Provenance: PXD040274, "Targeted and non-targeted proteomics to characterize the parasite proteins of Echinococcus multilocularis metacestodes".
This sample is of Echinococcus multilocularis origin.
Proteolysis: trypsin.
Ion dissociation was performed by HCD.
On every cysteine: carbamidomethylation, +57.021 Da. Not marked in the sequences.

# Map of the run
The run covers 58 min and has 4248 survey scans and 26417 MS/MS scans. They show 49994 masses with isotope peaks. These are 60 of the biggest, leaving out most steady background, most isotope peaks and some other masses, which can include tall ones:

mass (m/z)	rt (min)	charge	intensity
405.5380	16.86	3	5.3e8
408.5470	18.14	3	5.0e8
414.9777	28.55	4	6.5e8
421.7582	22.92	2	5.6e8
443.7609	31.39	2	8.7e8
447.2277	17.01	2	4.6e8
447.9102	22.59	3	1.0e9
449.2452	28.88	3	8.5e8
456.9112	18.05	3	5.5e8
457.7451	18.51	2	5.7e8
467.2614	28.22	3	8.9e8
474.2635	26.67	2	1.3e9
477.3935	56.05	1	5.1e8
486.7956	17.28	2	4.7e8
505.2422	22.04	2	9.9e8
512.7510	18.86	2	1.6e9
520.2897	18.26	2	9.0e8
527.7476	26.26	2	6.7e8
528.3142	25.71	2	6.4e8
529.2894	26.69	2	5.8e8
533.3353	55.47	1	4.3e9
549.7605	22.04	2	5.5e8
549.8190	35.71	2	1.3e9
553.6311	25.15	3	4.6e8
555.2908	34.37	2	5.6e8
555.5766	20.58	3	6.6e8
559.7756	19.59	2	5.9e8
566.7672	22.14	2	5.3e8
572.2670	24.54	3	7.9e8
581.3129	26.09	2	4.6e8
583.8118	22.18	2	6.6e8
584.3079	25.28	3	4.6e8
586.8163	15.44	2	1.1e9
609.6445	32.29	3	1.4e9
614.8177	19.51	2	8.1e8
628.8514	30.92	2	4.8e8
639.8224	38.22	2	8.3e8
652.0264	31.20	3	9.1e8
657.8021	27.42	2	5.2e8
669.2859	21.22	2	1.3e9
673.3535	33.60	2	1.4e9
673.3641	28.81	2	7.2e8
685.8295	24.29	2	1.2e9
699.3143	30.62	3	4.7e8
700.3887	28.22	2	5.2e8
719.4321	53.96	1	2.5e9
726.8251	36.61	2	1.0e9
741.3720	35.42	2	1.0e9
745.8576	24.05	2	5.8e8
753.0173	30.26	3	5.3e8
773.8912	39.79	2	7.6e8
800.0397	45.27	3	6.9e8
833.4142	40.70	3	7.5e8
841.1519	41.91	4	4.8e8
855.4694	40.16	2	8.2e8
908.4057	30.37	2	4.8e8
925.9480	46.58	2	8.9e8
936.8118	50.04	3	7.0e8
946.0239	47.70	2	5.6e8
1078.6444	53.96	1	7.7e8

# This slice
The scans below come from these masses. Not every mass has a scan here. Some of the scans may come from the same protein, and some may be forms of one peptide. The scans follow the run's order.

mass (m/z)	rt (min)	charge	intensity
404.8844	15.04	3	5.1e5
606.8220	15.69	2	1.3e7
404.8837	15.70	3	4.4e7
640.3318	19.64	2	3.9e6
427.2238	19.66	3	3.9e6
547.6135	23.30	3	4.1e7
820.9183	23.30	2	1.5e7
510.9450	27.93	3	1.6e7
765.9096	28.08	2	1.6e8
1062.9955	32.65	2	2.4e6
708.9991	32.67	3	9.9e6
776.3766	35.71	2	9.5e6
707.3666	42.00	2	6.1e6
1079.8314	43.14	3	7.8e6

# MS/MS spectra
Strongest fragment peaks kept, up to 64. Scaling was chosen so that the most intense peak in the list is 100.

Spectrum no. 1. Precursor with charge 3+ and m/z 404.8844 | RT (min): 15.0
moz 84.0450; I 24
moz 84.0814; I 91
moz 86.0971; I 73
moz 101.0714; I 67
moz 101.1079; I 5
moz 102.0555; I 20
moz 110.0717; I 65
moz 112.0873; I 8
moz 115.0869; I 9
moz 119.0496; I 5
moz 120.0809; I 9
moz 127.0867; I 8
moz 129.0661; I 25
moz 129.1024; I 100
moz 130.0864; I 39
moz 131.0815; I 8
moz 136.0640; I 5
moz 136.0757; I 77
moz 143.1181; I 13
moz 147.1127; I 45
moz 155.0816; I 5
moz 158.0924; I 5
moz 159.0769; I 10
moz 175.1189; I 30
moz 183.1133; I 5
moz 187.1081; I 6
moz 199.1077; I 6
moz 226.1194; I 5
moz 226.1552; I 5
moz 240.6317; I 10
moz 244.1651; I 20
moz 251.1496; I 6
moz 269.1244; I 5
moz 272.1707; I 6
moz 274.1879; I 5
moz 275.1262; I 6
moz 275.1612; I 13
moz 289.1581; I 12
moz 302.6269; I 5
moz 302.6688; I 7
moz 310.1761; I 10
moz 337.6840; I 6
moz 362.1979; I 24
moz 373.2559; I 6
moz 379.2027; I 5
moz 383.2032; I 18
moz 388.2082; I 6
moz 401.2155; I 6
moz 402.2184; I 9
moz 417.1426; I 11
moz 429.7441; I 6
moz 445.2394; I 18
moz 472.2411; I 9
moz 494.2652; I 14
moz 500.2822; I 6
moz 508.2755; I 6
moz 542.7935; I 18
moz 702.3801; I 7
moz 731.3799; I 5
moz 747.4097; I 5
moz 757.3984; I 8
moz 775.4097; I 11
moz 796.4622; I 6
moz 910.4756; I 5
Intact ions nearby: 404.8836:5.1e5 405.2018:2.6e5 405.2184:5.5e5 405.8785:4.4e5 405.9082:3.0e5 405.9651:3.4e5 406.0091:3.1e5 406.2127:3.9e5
Peptide matches:
1. GAPERPPPTYK (0.99)
From: Programmed cell death 6 interacting protein (EmuJ_000997550, A0A068YG08)
Fragment ions: 147.1127 (y1+) | 310.1761 (y2+) | 508.2755 (y4+) | 702.3801 (y6+) | 429.7441 (y7++) | 494.2652 (y8++) | 542.7935 (y9++) | 362.1979 (y9+++) | 129.0661 (b2+) | 226.1194 (b3+) | 129.1024 (y1-H2O+) | 130.0864 (y1-NH3+) | 101.0714 (a2+) | 383.2032 (PER internal) | 84.0450 (imm. E-H2O) | 84.0814 (imm. K-NH3) | 101.1079 (imm. K) | 102.0555 (imm. E) | 112.0873 (imm. R-NH3) | 136.0757 (imm. Y)

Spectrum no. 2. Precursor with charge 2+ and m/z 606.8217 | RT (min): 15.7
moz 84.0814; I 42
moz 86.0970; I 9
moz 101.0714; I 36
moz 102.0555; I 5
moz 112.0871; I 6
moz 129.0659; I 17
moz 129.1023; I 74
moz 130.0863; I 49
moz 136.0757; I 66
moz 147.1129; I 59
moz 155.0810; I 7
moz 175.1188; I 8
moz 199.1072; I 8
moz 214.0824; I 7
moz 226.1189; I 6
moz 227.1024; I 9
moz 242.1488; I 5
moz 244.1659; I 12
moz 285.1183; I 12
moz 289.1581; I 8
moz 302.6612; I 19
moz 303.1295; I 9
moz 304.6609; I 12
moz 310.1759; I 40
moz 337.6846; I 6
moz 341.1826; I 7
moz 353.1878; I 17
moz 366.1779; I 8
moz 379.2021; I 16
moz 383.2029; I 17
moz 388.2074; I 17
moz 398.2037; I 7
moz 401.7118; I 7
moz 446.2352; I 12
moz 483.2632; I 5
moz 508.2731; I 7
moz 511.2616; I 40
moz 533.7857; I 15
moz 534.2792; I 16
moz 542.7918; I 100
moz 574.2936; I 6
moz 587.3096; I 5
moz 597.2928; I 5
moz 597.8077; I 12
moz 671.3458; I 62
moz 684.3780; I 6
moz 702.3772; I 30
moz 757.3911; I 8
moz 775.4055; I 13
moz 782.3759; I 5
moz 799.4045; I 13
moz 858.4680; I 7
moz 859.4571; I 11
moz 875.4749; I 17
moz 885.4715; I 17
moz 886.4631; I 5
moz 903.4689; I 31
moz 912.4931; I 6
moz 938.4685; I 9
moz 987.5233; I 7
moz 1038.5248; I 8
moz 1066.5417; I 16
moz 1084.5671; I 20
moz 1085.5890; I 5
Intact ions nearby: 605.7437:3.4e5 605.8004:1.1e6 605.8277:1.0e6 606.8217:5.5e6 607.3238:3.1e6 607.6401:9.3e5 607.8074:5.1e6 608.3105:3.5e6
The same neutral mass as scan 1, in a different charge state. Recurring here: scan 1's b2+, b3+, y1+, y2+, y4+, y6+ and y9++.
Peptide matches:
1. GAPERPPPTYK (0.99)
From: Programmed cell death 6 interacting protein (EmuJ_000997550, A0A068YG08)
Fragment ions: 147.1129 (y1+) | 310.1759 (y2+) | 508.2731 (y4+) | 702.3772 (y6+) | 987.5233 (y8+) | 1084.5671 (y9+) | 542.7918 (y9++) | 129.0659 (b2+) | 226.1189 (b3+) | 511.2616 (b5+) | 304.6609 (b6++) | 353.1878 (b7++) | 401.7118 (b8++) | 903.4689 (b9+) | 1066.5417 (b10+) | 129.1023 (y1-H2O+) | 130.0863 (y1-NH3+) | 587.3096 (y5-H2O+) | 684.3780 (y6-H2O+) | 533.7857 (y9-H2O++) | 534.2792 (y9-NH3++) | 101.0714 (a2+) | 483.2632 (a5+) | 875.4749 (a9+) | 597.8077 (precursor-H2O++) | 199.1072 (PT internal) | 227.1024 (PE internal) | 383.2029 (PER internal) | 84.0814 (imm. K-NH3) | 102.0555 (imm. E) | 112.0871 (imm. R-NH3) | 136.0757 (imm. Y)
Looks chimeric with: SGSALQPQPSSR [z=2] - 175.1188 (y1+) | 303.1295 (b4+) | 446.2352 (y4+) | 574.2936 (y5+) | 671.3458 (y6+) | 799.4045 (y7+) | 912.4931 (y8+)

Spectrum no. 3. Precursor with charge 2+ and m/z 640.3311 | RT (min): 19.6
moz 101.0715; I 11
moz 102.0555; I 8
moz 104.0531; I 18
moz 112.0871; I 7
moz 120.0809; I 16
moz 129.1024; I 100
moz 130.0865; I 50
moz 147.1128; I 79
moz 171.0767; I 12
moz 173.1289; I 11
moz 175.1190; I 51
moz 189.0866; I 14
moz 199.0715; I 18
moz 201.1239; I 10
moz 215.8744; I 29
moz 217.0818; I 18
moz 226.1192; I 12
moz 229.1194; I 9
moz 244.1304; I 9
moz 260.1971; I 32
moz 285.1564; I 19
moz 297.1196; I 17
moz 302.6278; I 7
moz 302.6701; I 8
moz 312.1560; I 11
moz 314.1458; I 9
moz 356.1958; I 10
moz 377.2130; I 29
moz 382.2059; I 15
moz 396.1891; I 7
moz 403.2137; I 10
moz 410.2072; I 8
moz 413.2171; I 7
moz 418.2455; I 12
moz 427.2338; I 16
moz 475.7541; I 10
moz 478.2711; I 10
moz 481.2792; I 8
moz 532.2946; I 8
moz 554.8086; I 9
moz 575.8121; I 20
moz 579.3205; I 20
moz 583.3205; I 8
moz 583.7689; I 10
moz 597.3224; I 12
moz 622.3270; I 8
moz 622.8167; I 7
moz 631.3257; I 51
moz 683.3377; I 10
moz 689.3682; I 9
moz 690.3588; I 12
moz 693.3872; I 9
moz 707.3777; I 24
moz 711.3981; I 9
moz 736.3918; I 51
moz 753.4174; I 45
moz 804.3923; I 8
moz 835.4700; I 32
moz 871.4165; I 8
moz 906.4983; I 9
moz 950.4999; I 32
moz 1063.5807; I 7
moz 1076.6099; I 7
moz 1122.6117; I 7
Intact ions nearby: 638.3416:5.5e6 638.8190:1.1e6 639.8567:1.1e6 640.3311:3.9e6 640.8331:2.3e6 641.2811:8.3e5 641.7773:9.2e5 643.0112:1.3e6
Peptide matches:
1. ESLDKQTSMLK (0.99)
From: Programmed cell death 6 interacting protein (EmuJ_000997550, A0A068YG08)
Fragment ions: 147.1128 (y1+) | 260.1971 (y2+) | 478.2711 (y4+) | 579.3205 (y5+) | 707.3777 (y6+) | 835.4700 (y7+) | 418.2455 (y7++) | 950.4999 (y8+) | 475.7541 (y8++) | 1063.5807 (y9+) | 532.2946 (y9++) | 575.8121 (y10++) | 217.0818 (b2+) | 129.1024 (y1-H2O+) | 130.0865 (y1-NH3+) | 689.3682 (y6-H2O+) | 690.3588 (y6-NH3+) | 199.0715 (b2-H2O+) | 312.1560 (b3-H2O+) | 683.3377 (b6-H2O+) | 871.4165 (b8-H2O+) | 102.0555 (a1+) | 189.0866 (a2+) | 631.3257 (precursor-H2O++) | 173.1289 (SL-CO internal) | 201.1239 (SL internal) | 229.1194 (LD internal) | 244.1304 (DK internal) | 101.0715 (imm. Q) | 104.0531 (imm. M)
Looks chimeric with: LGNAAVPPRPMR [z=2] - 175.1190 (y1+) | 285.1564 (b3+) | 356.1958 (b4+) | 403.2137 (y3+) | 427.2338 (b5+) | 753.4174 (y6+)

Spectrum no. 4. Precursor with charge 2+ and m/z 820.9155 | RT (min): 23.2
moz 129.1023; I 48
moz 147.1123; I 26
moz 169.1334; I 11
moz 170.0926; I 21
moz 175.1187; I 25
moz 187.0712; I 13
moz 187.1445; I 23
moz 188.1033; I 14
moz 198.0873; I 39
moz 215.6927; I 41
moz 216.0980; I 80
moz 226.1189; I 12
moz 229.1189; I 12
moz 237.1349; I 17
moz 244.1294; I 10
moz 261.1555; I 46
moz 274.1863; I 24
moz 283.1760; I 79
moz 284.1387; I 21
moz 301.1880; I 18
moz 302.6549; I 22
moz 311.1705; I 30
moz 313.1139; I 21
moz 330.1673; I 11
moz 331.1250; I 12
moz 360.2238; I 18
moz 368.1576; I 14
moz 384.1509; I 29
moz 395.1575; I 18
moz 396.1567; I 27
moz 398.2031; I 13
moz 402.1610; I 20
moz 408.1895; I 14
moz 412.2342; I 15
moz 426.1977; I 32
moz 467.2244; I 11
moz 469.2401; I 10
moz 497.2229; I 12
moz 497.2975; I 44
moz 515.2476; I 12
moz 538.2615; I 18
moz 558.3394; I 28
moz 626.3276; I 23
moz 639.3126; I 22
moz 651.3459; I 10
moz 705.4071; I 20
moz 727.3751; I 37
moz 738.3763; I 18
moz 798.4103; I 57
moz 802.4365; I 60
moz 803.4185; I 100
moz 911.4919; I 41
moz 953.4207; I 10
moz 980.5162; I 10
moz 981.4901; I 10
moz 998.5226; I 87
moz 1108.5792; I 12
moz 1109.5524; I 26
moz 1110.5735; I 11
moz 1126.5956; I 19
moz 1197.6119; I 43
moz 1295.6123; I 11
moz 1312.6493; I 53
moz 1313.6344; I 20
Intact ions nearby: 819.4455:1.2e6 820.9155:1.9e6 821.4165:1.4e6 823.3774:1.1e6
Peptide matches:
1. GGTIDAQSLATEHVNK (0.99)
From: Programmed cell death 6 interacting protein (EmuJ_000997550, A0A068YG08)
Fragment ions: 147.1123 (y1+) | 261.1555 (y2+) | 360.2238 (y3+) | 626.3276 (y5+) | 727.3751 (y6+) | 798.4103 (y7+) | 911.4919 (y8+) | 998.5226 (y9+) | 1126.5956 (y10+) | 1197.6119 (y11+) | 1312.6493 (y12+) | 216.0980 (b3+) | 515.2476 (b6+) | 129.1023 (y1-H2O+) | 244.1294 (y2-NH3+) | 980.5162 (y9-H2O+) | 981.4901 (y9-NH3+) | 1108.5792 (y10-H2O+) | 1109.5524 (y10-NH3+) | 1295.6123 (y12-NH3+) | 198.0873 (b3-H2O+) | 311.1705 (b4-H2O+) | 426.1977 (b5-H2O+) | 188.1033 (a3+) | 187.0712 (DA internal) | 229.1189 (ID internal) | 237.1349 (HV internal) | 330.1673 (TID internal) | 368.1576 (TEH internal) | 402.1610 (DAQS internal) | 467.2244 (TEHV internal)

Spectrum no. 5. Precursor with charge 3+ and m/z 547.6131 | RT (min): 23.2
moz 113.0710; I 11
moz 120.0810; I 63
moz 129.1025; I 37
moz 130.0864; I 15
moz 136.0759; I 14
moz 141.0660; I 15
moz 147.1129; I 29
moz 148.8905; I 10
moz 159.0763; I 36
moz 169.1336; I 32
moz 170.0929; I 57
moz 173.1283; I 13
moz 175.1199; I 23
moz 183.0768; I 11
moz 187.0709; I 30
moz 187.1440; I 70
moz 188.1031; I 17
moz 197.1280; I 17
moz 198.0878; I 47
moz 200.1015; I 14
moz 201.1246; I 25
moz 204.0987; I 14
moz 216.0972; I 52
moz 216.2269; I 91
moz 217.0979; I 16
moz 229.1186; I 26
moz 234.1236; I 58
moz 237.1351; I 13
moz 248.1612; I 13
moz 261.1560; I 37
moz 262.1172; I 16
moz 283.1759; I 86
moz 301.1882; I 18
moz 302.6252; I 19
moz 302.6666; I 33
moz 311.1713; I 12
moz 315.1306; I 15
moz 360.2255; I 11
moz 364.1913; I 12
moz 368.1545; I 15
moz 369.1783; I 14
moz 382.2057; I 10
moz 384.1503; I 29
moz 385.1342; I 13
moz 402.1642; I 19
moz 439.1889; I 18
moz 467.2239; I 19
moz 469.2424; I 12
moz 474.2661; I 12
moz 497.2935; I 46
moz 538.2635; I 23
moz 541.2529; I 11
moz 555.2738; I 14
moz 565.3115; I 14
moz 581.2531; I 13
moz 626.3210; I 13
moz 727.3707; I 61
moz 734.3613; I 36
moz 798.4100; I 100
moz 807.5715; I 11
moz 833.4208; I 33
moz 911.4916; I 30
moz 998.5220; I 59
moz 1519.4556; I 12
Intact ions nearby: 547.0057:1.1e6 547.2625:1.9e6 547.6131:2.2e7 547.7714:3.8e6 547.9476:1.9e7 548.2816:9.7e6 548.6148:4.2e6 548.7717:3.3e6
The same neutral mass as scan 4, at another charge and at about the same time. The peaks in common include that scan's y1+, y2+, y3+, y5+, y6+, y7+, y8+ and y9+.
Peptide matches:
1. GGTIDAQSLATEHVNK (0.99)
From: Programmed cell death 6 interacting protein (EmuJ_000997550, A0A068YG08)
Fragment ions: 147.1129 (y1+) | 261.1560 (y2+) | 360.2255 (y3+) | 626.3210 (y5+) | 727.3707 (y6+) | 364.1913 (y6++) | 798.4100 (y7+) | 911.4916 (y8+) | 998.5220 (y9+) | 216.0972 (b3+) | 129.1025 (y1-H2O+) | 130.0864 (y1-NH3+) | 555.2738 (y10-NH3++) | 198.0878 (b3-H2O+) | 311.1713 (b4-H2O+) | 188.1031 (a3+) | 315.1306 (DAQ internal) | 368.1545 (TEH internal) | 402.1642 (DAQS internal) | 467.2239 (TEHV internal) | 217.0979 (b3+ M+1)

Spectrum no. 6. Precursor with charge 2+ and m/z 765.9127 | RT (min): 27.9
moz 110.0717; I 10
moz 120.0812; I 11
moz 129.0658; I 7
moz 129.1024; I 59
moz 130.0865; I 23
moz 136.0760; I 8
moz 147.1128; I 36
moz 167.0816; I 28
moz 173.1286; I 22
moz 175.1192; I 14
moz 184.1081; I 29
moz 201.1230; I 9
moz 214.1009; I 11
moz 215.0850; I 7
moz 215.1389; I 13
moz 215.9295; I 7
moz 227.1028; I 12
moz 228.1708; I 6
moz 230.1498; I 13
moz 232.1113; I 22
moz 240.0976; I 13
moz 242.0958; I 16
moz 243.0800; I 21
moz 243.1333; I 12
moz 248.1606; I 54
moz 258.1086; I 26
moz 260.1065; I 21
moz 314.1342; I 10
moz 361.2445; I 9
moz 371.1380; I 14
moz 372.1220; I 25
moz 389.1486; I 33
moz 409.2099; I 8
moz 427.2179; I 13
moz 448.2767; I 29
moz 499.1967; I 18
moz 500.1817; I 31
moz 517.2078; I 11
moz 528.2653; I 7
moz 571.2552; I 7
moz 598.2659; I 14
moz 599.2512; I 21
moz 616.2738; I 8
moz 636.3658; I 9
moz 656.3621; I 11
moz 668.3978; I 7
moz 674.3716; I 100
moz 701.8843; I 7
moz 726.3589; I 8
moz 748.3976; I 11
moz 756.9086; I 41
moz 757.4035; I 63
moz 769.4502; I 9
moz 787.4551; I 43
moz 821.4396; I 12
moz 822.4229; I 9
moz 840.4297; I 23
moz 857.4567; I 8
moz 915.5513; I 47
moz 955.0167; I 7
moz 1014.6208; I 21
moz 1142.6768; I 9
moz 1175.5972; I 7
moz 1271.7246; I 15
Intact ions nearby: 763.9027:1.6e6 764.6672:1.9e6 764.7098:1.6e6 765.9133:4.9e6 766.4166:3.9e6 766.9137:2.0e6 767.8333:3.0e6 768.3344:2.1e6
Peptide matches:
1. QMEQVKLPESLTK (0.99)
From: Programmed cell death 6 interacting protein (EmuJ_000997550, A0A068YG08)
Fragment ions: 147.1128 (y1+) | 248.1606 (y2+) | 361.2445 (y3+) | 448.2767 (y4+) | 674.3716 (y6+) | 787.4551 (y7+) | 915.5513 (y8+) | 1014.6208 (y9+) | 1142.6768 (y10+) | 1271.7246 (y11+) | 636.3658 (y11++) | 701.8843 (y12++) | 260.1065 (b2+) | 389.1486 (b3+) | 517.2078 (b4+) | 616.2738 (b5+) | 857.4567 (b7+) | 129.1024 (y1-H2O+) | 130.0865 (y1-NH3+) | 230.1498 (y2-H2O+) | 656.3621 (y6-H2O+) | 769.4502 (y7-H2O+) | 242.0958 (b2-H2O+) | 243.0800 (b2-NH3+) | 371.1380 (b3-H2O+) | 372.1220 (b3-NH3+) | 499.1967 (b4-H2O+) | 500.1817 (b4-NH3+) | 598.2659 (b5-H2O+) | 599.2512 (b5-NH3+) | 726.3589 (b6-H2O+) | 840.4297 (b7-NH3+) | 232.1113 (a2+) | 756.9086 (precursor-H2O++) | 757.4035 (precursor-NH3++) | 173.1286 (SL-CO internal) | 201.1230 (SL internal) | 215.1389 (LT internal) | 227.1028 (PE internal) | 228.1708 (VK internal) | 240.0976 (EQ-H2O internal) | 258.1086 (EQ internal) | 314.1342 (PES internal) | 427.2179 (LPES internal) | 528.2653 (PESLT internal)

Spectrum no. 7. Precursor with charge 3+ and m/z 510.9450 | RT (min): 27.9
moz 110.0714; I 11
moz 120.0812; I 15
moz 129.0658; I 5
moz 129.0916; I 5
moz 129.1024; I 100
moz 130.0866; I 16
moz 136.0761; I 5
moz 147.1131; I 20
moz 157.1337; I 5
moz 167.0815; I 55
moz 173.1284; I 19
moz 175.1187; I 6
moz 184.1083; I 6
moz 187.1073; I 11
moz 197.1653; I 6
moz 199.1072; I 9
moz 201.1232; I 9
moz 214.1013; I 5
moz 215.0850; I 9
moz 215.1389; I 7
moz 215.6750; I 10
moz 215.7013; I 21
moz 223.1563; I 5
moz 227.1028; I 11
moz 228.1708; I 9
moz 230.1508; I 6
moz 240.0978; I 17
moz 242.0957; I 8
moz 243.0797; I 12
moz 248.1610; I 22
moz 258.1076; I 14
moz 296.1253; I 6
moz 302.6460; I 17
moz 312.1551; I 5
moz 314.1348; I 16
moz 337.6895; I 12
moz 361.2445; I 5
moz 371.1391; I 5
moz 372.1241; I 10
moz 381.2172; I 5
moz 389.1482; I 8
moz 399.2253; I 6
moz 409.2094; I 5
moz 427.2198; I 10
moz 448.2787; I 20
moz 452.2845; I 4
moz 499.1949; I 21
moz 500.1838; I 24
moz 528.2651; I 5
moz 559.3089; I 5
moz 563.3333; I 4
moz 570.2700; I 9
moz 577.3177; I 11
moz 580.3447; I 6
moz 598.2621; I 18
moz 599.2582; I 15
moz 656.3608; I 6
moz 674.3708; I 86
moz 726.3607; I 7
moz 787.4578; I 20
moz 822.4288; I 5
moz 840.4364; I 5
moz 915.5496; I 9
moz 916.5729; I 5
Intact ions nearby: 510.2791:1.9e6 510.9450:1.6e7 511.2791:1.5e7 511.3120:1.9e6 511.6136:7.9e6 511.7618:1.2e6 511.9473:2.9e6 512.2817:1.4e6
Same neutral mass as scan 6, in a different charge state and at about the same time. Recurring here: scan 6's b3+, y1+, y2+, y3+, y4+, y6+, y7+ and y8+.
Peptide matches:
1. QMEQVKLPESLTK (0.99)
From: Programmed cell death 6 interacting protein (EmuJ_000997550, A0A068YG08)
Fragment ions: 147.1131 (y1+) | 248.1610 (y2+) | 361.2445 (y3+) | 448.2787 (y4+) | 577.3177 (y5+) | 674.3708 (y6+) | 337.6895 (y6++) | 787.4578 (y7+) | 915.5496 (y8+) | 389.1482 (b3+) | 129.1024 (y1-H2O+) | 130.0866 (y1-NH3+) | 230.1508 (y2-H2O+) | 559.3089 (y5-H2O+) | 656.3608 (y6-H2O+) | 563.3333 (y10-NH3++) | 242.0957 (b2-H2O+) | 243.0797 (b2-NH3+) | 371.1391 (b3-H2O+) | 372.1241 (b3-NH3+) | 499.1949 (b4-H2O+) | 500.1838 (b4-NH3+) | 598.2621 (b5-H2O+) | 726.3607 (b6-H2O+) | 840.4364 (b7-NH3+) | 173.1284 (SL-CO internal) | 199.1072 (PE-CO internal) | 201.1232 (SL internal) | 215.1389 (LT internal) | 227.1028 (PE internal) | 228.1708 (VK internal) | 240.0978 (EQ-H2O internal) | 258.1076 (EQ internal) | 296.1253 (PES-H2O internal) | 314.1348 (PES internal) | 427.2198 (LPES internal) | 528.2651 (PESLT internal)

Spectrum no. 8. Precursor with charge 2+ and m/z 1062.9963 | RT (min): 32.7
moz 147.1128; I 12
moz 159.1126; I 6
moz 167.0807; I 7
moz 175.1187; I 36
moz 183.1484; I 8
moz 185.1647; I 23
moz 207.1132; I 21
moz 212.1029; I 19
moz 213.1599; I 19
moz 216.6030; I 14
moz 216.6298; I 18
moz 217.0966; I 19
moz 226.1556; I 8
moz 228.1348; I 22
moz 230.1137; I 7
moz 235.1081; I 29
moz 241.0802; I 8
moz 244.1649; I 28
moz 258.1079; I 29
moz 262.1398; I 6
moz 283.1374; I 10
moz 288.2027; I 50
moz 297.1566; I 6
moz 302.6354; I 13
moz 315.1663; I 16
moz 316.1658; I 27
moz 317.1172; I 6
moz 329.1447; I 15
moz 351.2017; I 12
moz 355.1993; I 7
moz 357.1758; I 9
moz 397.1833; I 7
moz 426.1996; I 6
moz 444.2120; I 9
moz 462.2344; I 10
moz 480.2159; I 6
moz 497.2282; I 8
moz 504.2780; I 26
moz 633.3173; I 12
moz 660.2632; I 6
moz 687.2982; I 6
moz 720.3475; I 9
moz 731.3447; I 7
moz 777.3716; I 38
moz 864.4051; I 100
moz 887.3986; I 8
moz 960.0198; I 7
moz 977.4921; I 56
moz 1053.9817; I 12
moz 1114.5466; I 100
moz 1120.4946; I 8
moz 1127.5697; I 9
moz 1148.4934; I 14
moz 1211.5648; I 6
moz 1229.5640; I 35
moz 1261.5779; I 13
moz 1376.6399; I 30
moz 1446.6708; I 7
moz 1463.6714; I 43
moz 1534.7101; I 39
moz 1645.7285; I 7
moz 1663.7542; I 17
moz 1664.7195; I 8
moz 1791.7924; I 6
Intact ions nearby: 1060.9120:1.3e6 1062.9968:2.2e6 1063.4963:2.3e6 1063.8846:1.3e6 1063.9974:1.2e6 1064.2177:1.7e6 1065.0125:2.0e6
Peptide matches:
1. FSVQEASFDHLSGSESELR (0.99)
From: Programmed cell death 6 interacting protein (EmuJ_000997550, A0A068YG08)
Fragment ions: 175.1187 (y1+) | 288.2027 (y2+) | 504.2780 (y4+) | 633.3173 (y5+) | 720.3475 (y6+) | 777.3716 (y7+) | 864.4051 (y8+) | 977.4921 (y9+) | 1114.5466 (y10+) | 1229.5640 (y11+) | 1376.6399 (y12+) | 1463.6714 (y13+) | 1534.7101 (y14+) | 1663.7542 (y15+) | 235.1081 (b2+) | 462.2344 (b4+) | 1148.4934 (b10+) | 1261.5779 (b11+) | 1211.5648 (y11-H2O+) | 1645.7285 (y15-H2O+) | 887.3986 (y16-H2O++) | 217.0966 (b2-H2O+) | 316.1658 (b3-H2O+) | 207.1132 (a2+) | 1053.9817 (precursor-H2O++) | 228.1348 (VQ internal) | 230.1137 (QE-CO internal) | 258.1079 (QE internal) | 297.1566 (SVQ-H2O internal) | 315.1663 (SVQ internal) | 329.1447 (QEA internal) | 357.1758 (VQE internal)

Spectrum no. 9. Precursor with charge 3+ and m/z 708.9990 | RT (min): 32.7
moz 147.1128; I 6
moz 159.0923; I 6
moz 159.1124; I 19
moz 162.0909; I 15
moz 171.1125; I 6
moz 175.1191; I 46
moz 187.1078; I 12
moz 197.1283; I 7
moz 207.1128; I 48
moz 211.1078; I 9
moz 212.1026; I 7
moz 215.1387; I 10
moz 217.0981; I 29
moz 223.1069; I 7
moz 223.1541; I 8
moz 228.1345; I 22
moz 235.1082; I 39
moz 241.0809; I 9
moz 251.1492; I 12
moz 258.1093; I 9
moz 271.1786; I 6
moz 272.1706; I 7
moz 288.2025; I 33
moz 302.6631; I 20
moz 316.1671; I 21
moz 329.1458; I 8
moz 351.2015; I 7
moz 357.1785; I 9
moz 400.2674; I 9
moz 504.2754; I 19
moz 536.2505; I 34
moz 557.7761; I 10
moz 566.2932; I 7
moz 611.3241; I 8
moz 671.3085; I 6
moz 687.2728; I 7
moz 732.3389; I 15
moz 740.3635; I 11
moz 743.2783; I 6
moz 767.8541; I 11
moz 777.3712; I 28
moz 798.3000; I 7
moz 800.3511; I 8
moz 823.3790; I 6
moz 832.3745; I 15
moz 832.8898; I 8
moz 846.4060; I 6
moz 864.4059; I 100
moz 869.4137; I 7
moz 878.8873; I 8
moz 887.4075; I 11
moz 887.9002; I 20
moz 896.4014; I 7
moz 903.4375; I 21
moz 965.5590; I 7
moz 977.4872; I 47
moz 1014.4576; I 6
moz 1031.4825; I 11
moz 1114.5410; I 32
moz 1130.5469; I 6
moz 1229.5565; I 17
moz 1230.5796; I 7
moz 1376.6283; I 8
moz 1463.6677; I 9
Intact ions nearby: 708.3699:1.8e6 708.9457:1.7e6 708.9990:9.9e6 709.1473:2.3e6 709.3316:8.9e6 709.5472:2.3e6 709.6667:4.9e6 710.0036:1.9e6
The same neutral mass as scan 8, at another charge and at about the same time. Recurring here: scan 8's y4+, y7+, y8+, y9+, y10+, y11+, y12+ and y13+.
Peptide matches:
1. FSVQEASFDHLSGSESELR (0.99)
From: Programmed cell death 6 interacting protein (EmuJ_000997550, A0A068YG08)
Fragment ions: 175.1191 (y1+) | 288.2025 (y2+) | 504.2754 (y4+) | 777.3712 (y7+) | 864.4059 (y8+) | 977.4872 (y9+) | 1114.5410 (y10+) | 557.7761 (y10++) | 1229.5565 (y11+) | 1376.6283 (y12+) | 1463.6677 (y13+) | 732.3389 (y13++) | 767.8541 (y14++) | 832.3745 (y15++) | 235.1082 (b2+) | 896.4014 (b8+) | 271.1786 (y2-NH3+) | 846.4060 (y8-H2O+) | 823.3790 (y15-H2O++) | 887.4075 (y16-H2O++) | 887.9002 (y16-NH3++) | 217.0981 (b2-H2O+) | 316.1671 (b3-H2O+) | 207.1128 (a2+) | 159.1124 (SV-CO internal) | 187.1078 (SV internal) | 223.1541 (HL-CO internal) | 228.1345 (VQ internal) | 251.1492 (HL internal) | 258.1093 (QE internal) | 329.1458 (QEA internal) | 357.1785 (VQE internal)

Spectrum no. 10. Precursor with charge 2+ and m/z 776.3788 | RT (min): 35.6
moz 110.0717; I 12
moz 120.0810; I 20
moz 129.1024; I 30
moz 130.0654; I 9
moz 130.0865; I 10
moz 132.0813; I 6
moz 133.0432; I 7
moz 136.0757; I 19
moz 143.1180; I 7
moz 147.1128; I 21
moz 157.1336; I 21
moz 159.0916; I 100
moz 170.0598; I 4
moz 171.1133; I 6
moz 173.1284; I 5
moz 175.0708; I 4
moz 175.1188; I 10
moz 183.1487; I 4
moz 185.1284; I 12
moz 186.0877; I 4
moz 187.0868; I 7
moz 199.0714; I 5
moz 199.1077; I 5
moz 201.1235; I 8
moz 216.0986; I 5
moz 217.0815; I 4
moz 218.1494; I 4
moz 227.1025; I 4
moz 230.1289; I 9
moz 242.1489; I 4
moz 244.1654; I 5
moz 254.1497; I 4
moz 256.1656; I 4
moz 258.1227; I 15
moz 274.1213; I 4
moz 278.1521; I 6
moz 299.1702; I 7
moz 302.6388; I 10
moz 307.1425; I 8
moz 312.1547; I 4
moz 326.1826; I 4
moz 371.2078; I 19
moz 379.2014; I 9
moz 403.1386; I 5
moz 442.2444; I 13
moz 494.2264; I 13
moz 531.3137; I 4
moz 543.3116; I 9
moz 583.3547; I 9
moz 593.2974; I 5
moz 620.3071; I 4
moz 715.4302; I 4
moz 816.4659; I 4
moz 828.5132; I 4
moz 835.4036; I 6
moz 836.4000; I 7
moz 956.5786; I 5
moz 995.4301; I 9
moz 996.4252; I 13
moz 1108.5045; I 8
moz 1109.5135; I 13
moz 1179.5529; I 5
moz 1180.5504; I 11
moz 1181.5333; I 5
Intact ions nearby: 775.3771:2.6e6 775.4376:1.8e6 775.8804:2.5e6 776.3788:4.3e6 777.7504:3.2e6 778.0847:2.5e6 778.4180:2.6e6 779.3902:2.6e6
Peptide matches:
1. ALWALCNQVDTMK isolated at M+2 (0.99)
From: Programmed cell death 6 interacting protein (EmuJ_000997550, A0A068YG08)
Fragment ions: 147.1128 (y1+) | 278.1521 (y2+) | 379.2014 (y3+) | 494.2264 (y4+) | 593.2974 (y5+) | 835.4036 (y7+) | 995.4301 (y8+) | 1108.5045 (y9+) | 1179.5529 (y10+) | 185.1284 (b2+) | 371.2078 (b3+) | 442.2444 (b4+) | 129.1024 (y1-H2O+) | 130.0865 (y1-NH3+) | 157.1336 (a2+) | 199.0714 (DT-H2O internal) | 217.0815 (DT internal) | 230.1289 (WA-CO internal) | 258.1227 (WA internal) | 274.1213 (LC internal) | 403.1386 (CNQ internal) | 133.0432 (imm. C(cam)) | 159.0916 (imm. W) | 836.4000 (y7+ M+1) | 996.4252 (y8+ M+1) | 1109.5135 (y9+ M+1) | 1180.5504 (y10+ M+1)

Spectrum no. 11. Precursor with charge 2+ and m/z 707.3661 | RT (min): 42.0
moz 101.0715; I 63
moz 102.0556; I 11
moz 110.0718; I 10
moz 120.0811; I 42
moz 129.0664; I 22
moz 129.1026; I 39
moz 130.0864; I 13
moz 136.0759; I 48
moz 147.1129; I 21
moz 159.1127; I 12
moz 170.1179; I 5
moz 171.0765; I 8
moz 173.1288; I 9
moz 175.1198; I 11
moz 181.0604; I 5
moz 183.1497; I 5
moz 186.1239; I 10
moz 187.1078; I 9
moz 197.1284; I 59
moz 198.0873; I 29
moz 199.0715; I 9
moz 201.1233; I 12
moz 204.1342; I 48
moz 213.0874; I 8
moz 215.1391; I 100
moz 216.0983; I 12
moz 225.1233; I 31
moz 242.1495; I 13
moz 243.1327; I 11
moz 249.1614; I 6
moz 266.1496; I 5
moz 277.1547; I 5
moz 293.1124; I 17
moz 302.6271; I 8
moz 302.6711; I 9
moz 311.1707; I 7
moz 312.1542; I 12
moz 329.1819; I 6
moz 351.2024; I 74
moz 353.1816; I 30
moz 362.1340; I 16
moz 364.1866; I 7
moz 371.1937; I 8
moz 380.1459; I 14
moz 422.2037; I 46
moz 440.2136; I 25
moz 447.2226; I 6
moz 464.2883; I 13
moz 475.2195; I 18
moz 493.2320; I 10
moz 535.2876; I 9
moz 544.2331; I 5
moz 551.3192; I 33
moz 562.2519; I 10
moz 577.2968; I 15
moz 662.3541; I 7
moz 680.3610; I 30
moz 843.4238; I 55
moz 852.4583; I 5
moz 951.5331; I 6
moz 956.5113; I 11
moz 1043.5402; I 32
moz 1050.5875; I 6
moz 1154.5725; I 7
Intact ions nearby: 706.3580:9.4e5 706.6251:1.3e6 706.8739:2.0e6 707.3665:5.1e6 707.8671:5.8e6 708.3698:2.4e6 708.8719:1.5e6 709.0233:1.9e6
Peptide matches:
1. EIQSLYESIFGK (0.99)
From: Programmed cell death 6 interacting protein (EmuJ_000997550, A0A068YG08)
Fragment ions: 147.1129 (y1+) | 204.1342 (y2+) | 351.2024 (y3+) | 464.2883 (y4+) | 551.3192 (y5+) | 680.3610 (y6+) | 843.4238 (y7+) | 956.5113 (y8+) | 1043.5402 (y9+) | 243.1327 (b2+) | 371.1937 (b3+) | 129.1026 (y1-H2O+) | 130.0864 (y1-NH3+) | 186.1239 (y2-H2O+) | 187.1078 (y2-NH3+) | 662.3541 (y6-H2O+) | 1154.5725 (y10-NH3+) | 577.2968 (y10-H2O++) | 225.1233 (b2-H2O+) | 353.1816 (b3-H2O+) | 440.2136 (b4-H2O+) | 102.0556 (a1+) | 215.1391 (a2+) | 173.1288 (SL-CO internal) | 198.0873 (QS-H2O internal) | 201.1233 (SL internal) | 216.0983 (QS internal) | 242.1495 (IQ internal) | 249.1614 (LY-CO internal) | 277.1547 (LY internal) | 293.1124 (YE internal) | 311.1707 (IQS-H2O internal) | 329.1819 (IQS internal) | 362.1340 (YES-H2O internal) | 364.1866 (SLY internal) | 380.1459 (YES internal) | 493.2320 (SLYE internal) | 101.0715 (imm. Q) | 120.0811 (imm. F) | 136.0759 (imm. Y)

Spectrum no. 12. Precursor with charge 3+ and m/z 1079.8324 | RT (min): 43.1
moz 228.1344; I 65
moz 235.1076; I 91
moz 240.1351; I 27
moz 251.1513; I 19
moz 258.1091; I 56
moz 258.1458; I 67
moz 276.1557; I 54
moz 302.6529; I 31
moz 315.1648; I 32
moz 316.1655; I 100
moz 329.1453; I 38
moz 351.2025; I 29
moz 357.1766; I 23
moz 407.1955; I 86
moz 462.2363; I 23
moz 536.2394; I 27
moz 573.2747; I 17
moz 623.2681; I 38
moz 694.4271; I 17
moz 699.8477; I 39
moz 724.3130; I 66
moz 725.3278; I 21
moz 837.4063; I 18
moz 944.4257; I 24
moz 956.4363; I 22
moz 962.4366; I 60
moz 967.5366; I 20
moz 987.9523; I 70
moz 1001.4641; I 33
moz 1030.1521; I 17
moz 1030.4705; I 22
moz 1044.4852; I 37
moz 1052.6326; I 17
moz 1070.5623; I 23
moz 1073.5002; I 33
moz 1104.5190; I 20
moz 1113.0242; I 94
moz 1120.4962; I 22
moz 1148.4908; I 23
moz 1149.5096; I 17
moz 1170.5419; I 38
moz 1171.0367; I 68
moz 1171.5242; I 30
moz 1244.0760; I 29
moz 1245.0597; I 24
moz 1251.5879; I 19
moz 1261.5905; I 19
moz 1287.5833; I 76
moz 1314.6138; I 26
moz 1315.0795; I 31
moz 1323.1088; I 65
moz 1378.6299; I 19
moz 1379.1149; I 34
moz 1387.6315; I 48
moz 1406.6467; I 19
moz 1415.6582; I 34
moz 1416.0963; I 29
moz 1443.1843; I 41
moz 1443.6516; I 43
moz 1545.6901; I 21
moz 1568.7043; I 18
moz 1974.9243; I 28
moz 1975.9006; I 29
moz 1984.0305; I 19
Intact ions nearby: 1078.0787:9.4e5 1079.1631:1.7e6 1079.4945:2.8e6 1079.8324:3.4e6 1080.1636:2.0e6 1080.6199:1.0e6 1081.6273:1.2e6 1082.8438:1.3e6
Peptide matches:
1. FSVQEASFDHLSGSESELREYITSEMEK isolated at M+2 (0.99)
From: Programmed cell death 6 interacting protein (EmuJ_000997550, A0A068YG08)
Fragment ions: 276.1557 (y2+) | 407.1955 (y3+) | 536.2394 (y4+) | 623.2681 (y5+) | 724.3130 (y6+) | 837.4063 (y7+) | 699.8477 (y11++) | 944.4257 (y16++) | 1974.9243 (y17+) | 987.9523 (y17++) | 1044.4852 (y18++) | 1113.0242 (y19++) | 1170.5419 (y20++) | 1244.0760 (y21++) | 1287.5833 (y22++) | 1323.1088 (y23++) | 1387.6315 (y24++) | 235.1076 (b2+) | 462.2363 (b4+) | 1148.4908 (b10+) | 1261.5905 (b11+) | 258.1458 (y2-H2O+) | 1104.5190 (y19-NH3++) | 1314.6138 (y23-NH3++) | 1378.6299 (y24-H2O++) | 1379.1149 (y24-NH3++) | 316.1655 (b3-H2O+) | 573.2747 (b5-H2O+) | 1406.6467 (b25-NH3++) | 1073.5002 (precursor-NH3+++) | 228.1344 (VQ internal) | 251.1513 (HL internal) | 258.1091 (QE internal) | 315.1648 (SVQ internal) | 329.1453 (QEA internal) | 357.1766 (VQE internal) | 1171.0367 (y20++ M+1)

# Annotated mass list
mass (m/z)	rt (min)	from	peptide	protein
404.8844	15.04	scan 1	GAPERPPPTYK	Programmed cell death 6 interacting protein (A0A068YG08)
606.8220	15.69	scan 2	GAPERPPPTYK	Programmed cell death 6 interacting protein (A0A068YG08)
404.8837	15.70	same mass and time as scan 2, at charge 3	GAPERPPPTYK	Programmed cell death 6 interacting protein (A0A068YG08)
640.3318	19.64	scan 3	ESLDKQTSMLK	Programmed cell death 6 interacting protein (A0A068YG08)
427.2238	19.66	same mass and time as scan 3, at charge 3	ESLDKQTSMLK	Programmed cell death 6 interacting protein (A0A068YG08)
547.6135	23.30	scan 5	GGTIDAQSLATEHVNK	Programmed cell death 6 interacting protein (A0A068YG08)
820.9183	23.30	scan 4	GGTIDAQSLATEHVNK	Programmed cell death 6 interacting protein (A0A068YG08)
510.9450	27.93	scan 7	QMEQVKLPESLTK	Programmed cell death 6 interacting protein (A0A068YG08)
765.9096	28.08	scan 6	QMEQVKLPESLTK	Programmed cell death 6 interacting protein (A0A068YG08)
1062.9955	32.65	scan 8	FSVQEASFDHLSGSESELR	Programmed cell death 6 interacting protein (A0A068YG08)
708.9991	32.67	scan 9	FSVQEASFDHLSGSESELR	Programmed cell death 6 interacting protein (A0A068YG08)
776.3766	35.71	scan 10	ALWALCNQVDTMK isolated at M+2	Programmed cell death 6 interacting protein (A0A068YG08)
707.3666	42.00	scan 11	EIQSLYESIFGK	Programmed cell death 6 interacting protein (A0A068YG08)
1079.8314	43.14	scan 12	FSVQEASFDHLSGSESELREYITSEMEK isolated at M+2	Programmed cell death 6 interacting protein (A0A068YG08)

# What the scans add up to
- Scans 1, 2, 3, 4, 5, 6, 7, 8, 9, 10, 11 and 12: 8 peptides of Programmed cell death 6 interacting protein (EmuJ_000997550, A0A068YG08). These scans cover residues 511-538, 554-566, 575-587, 596-611, 622-644 and 719-729 of its 813 residues.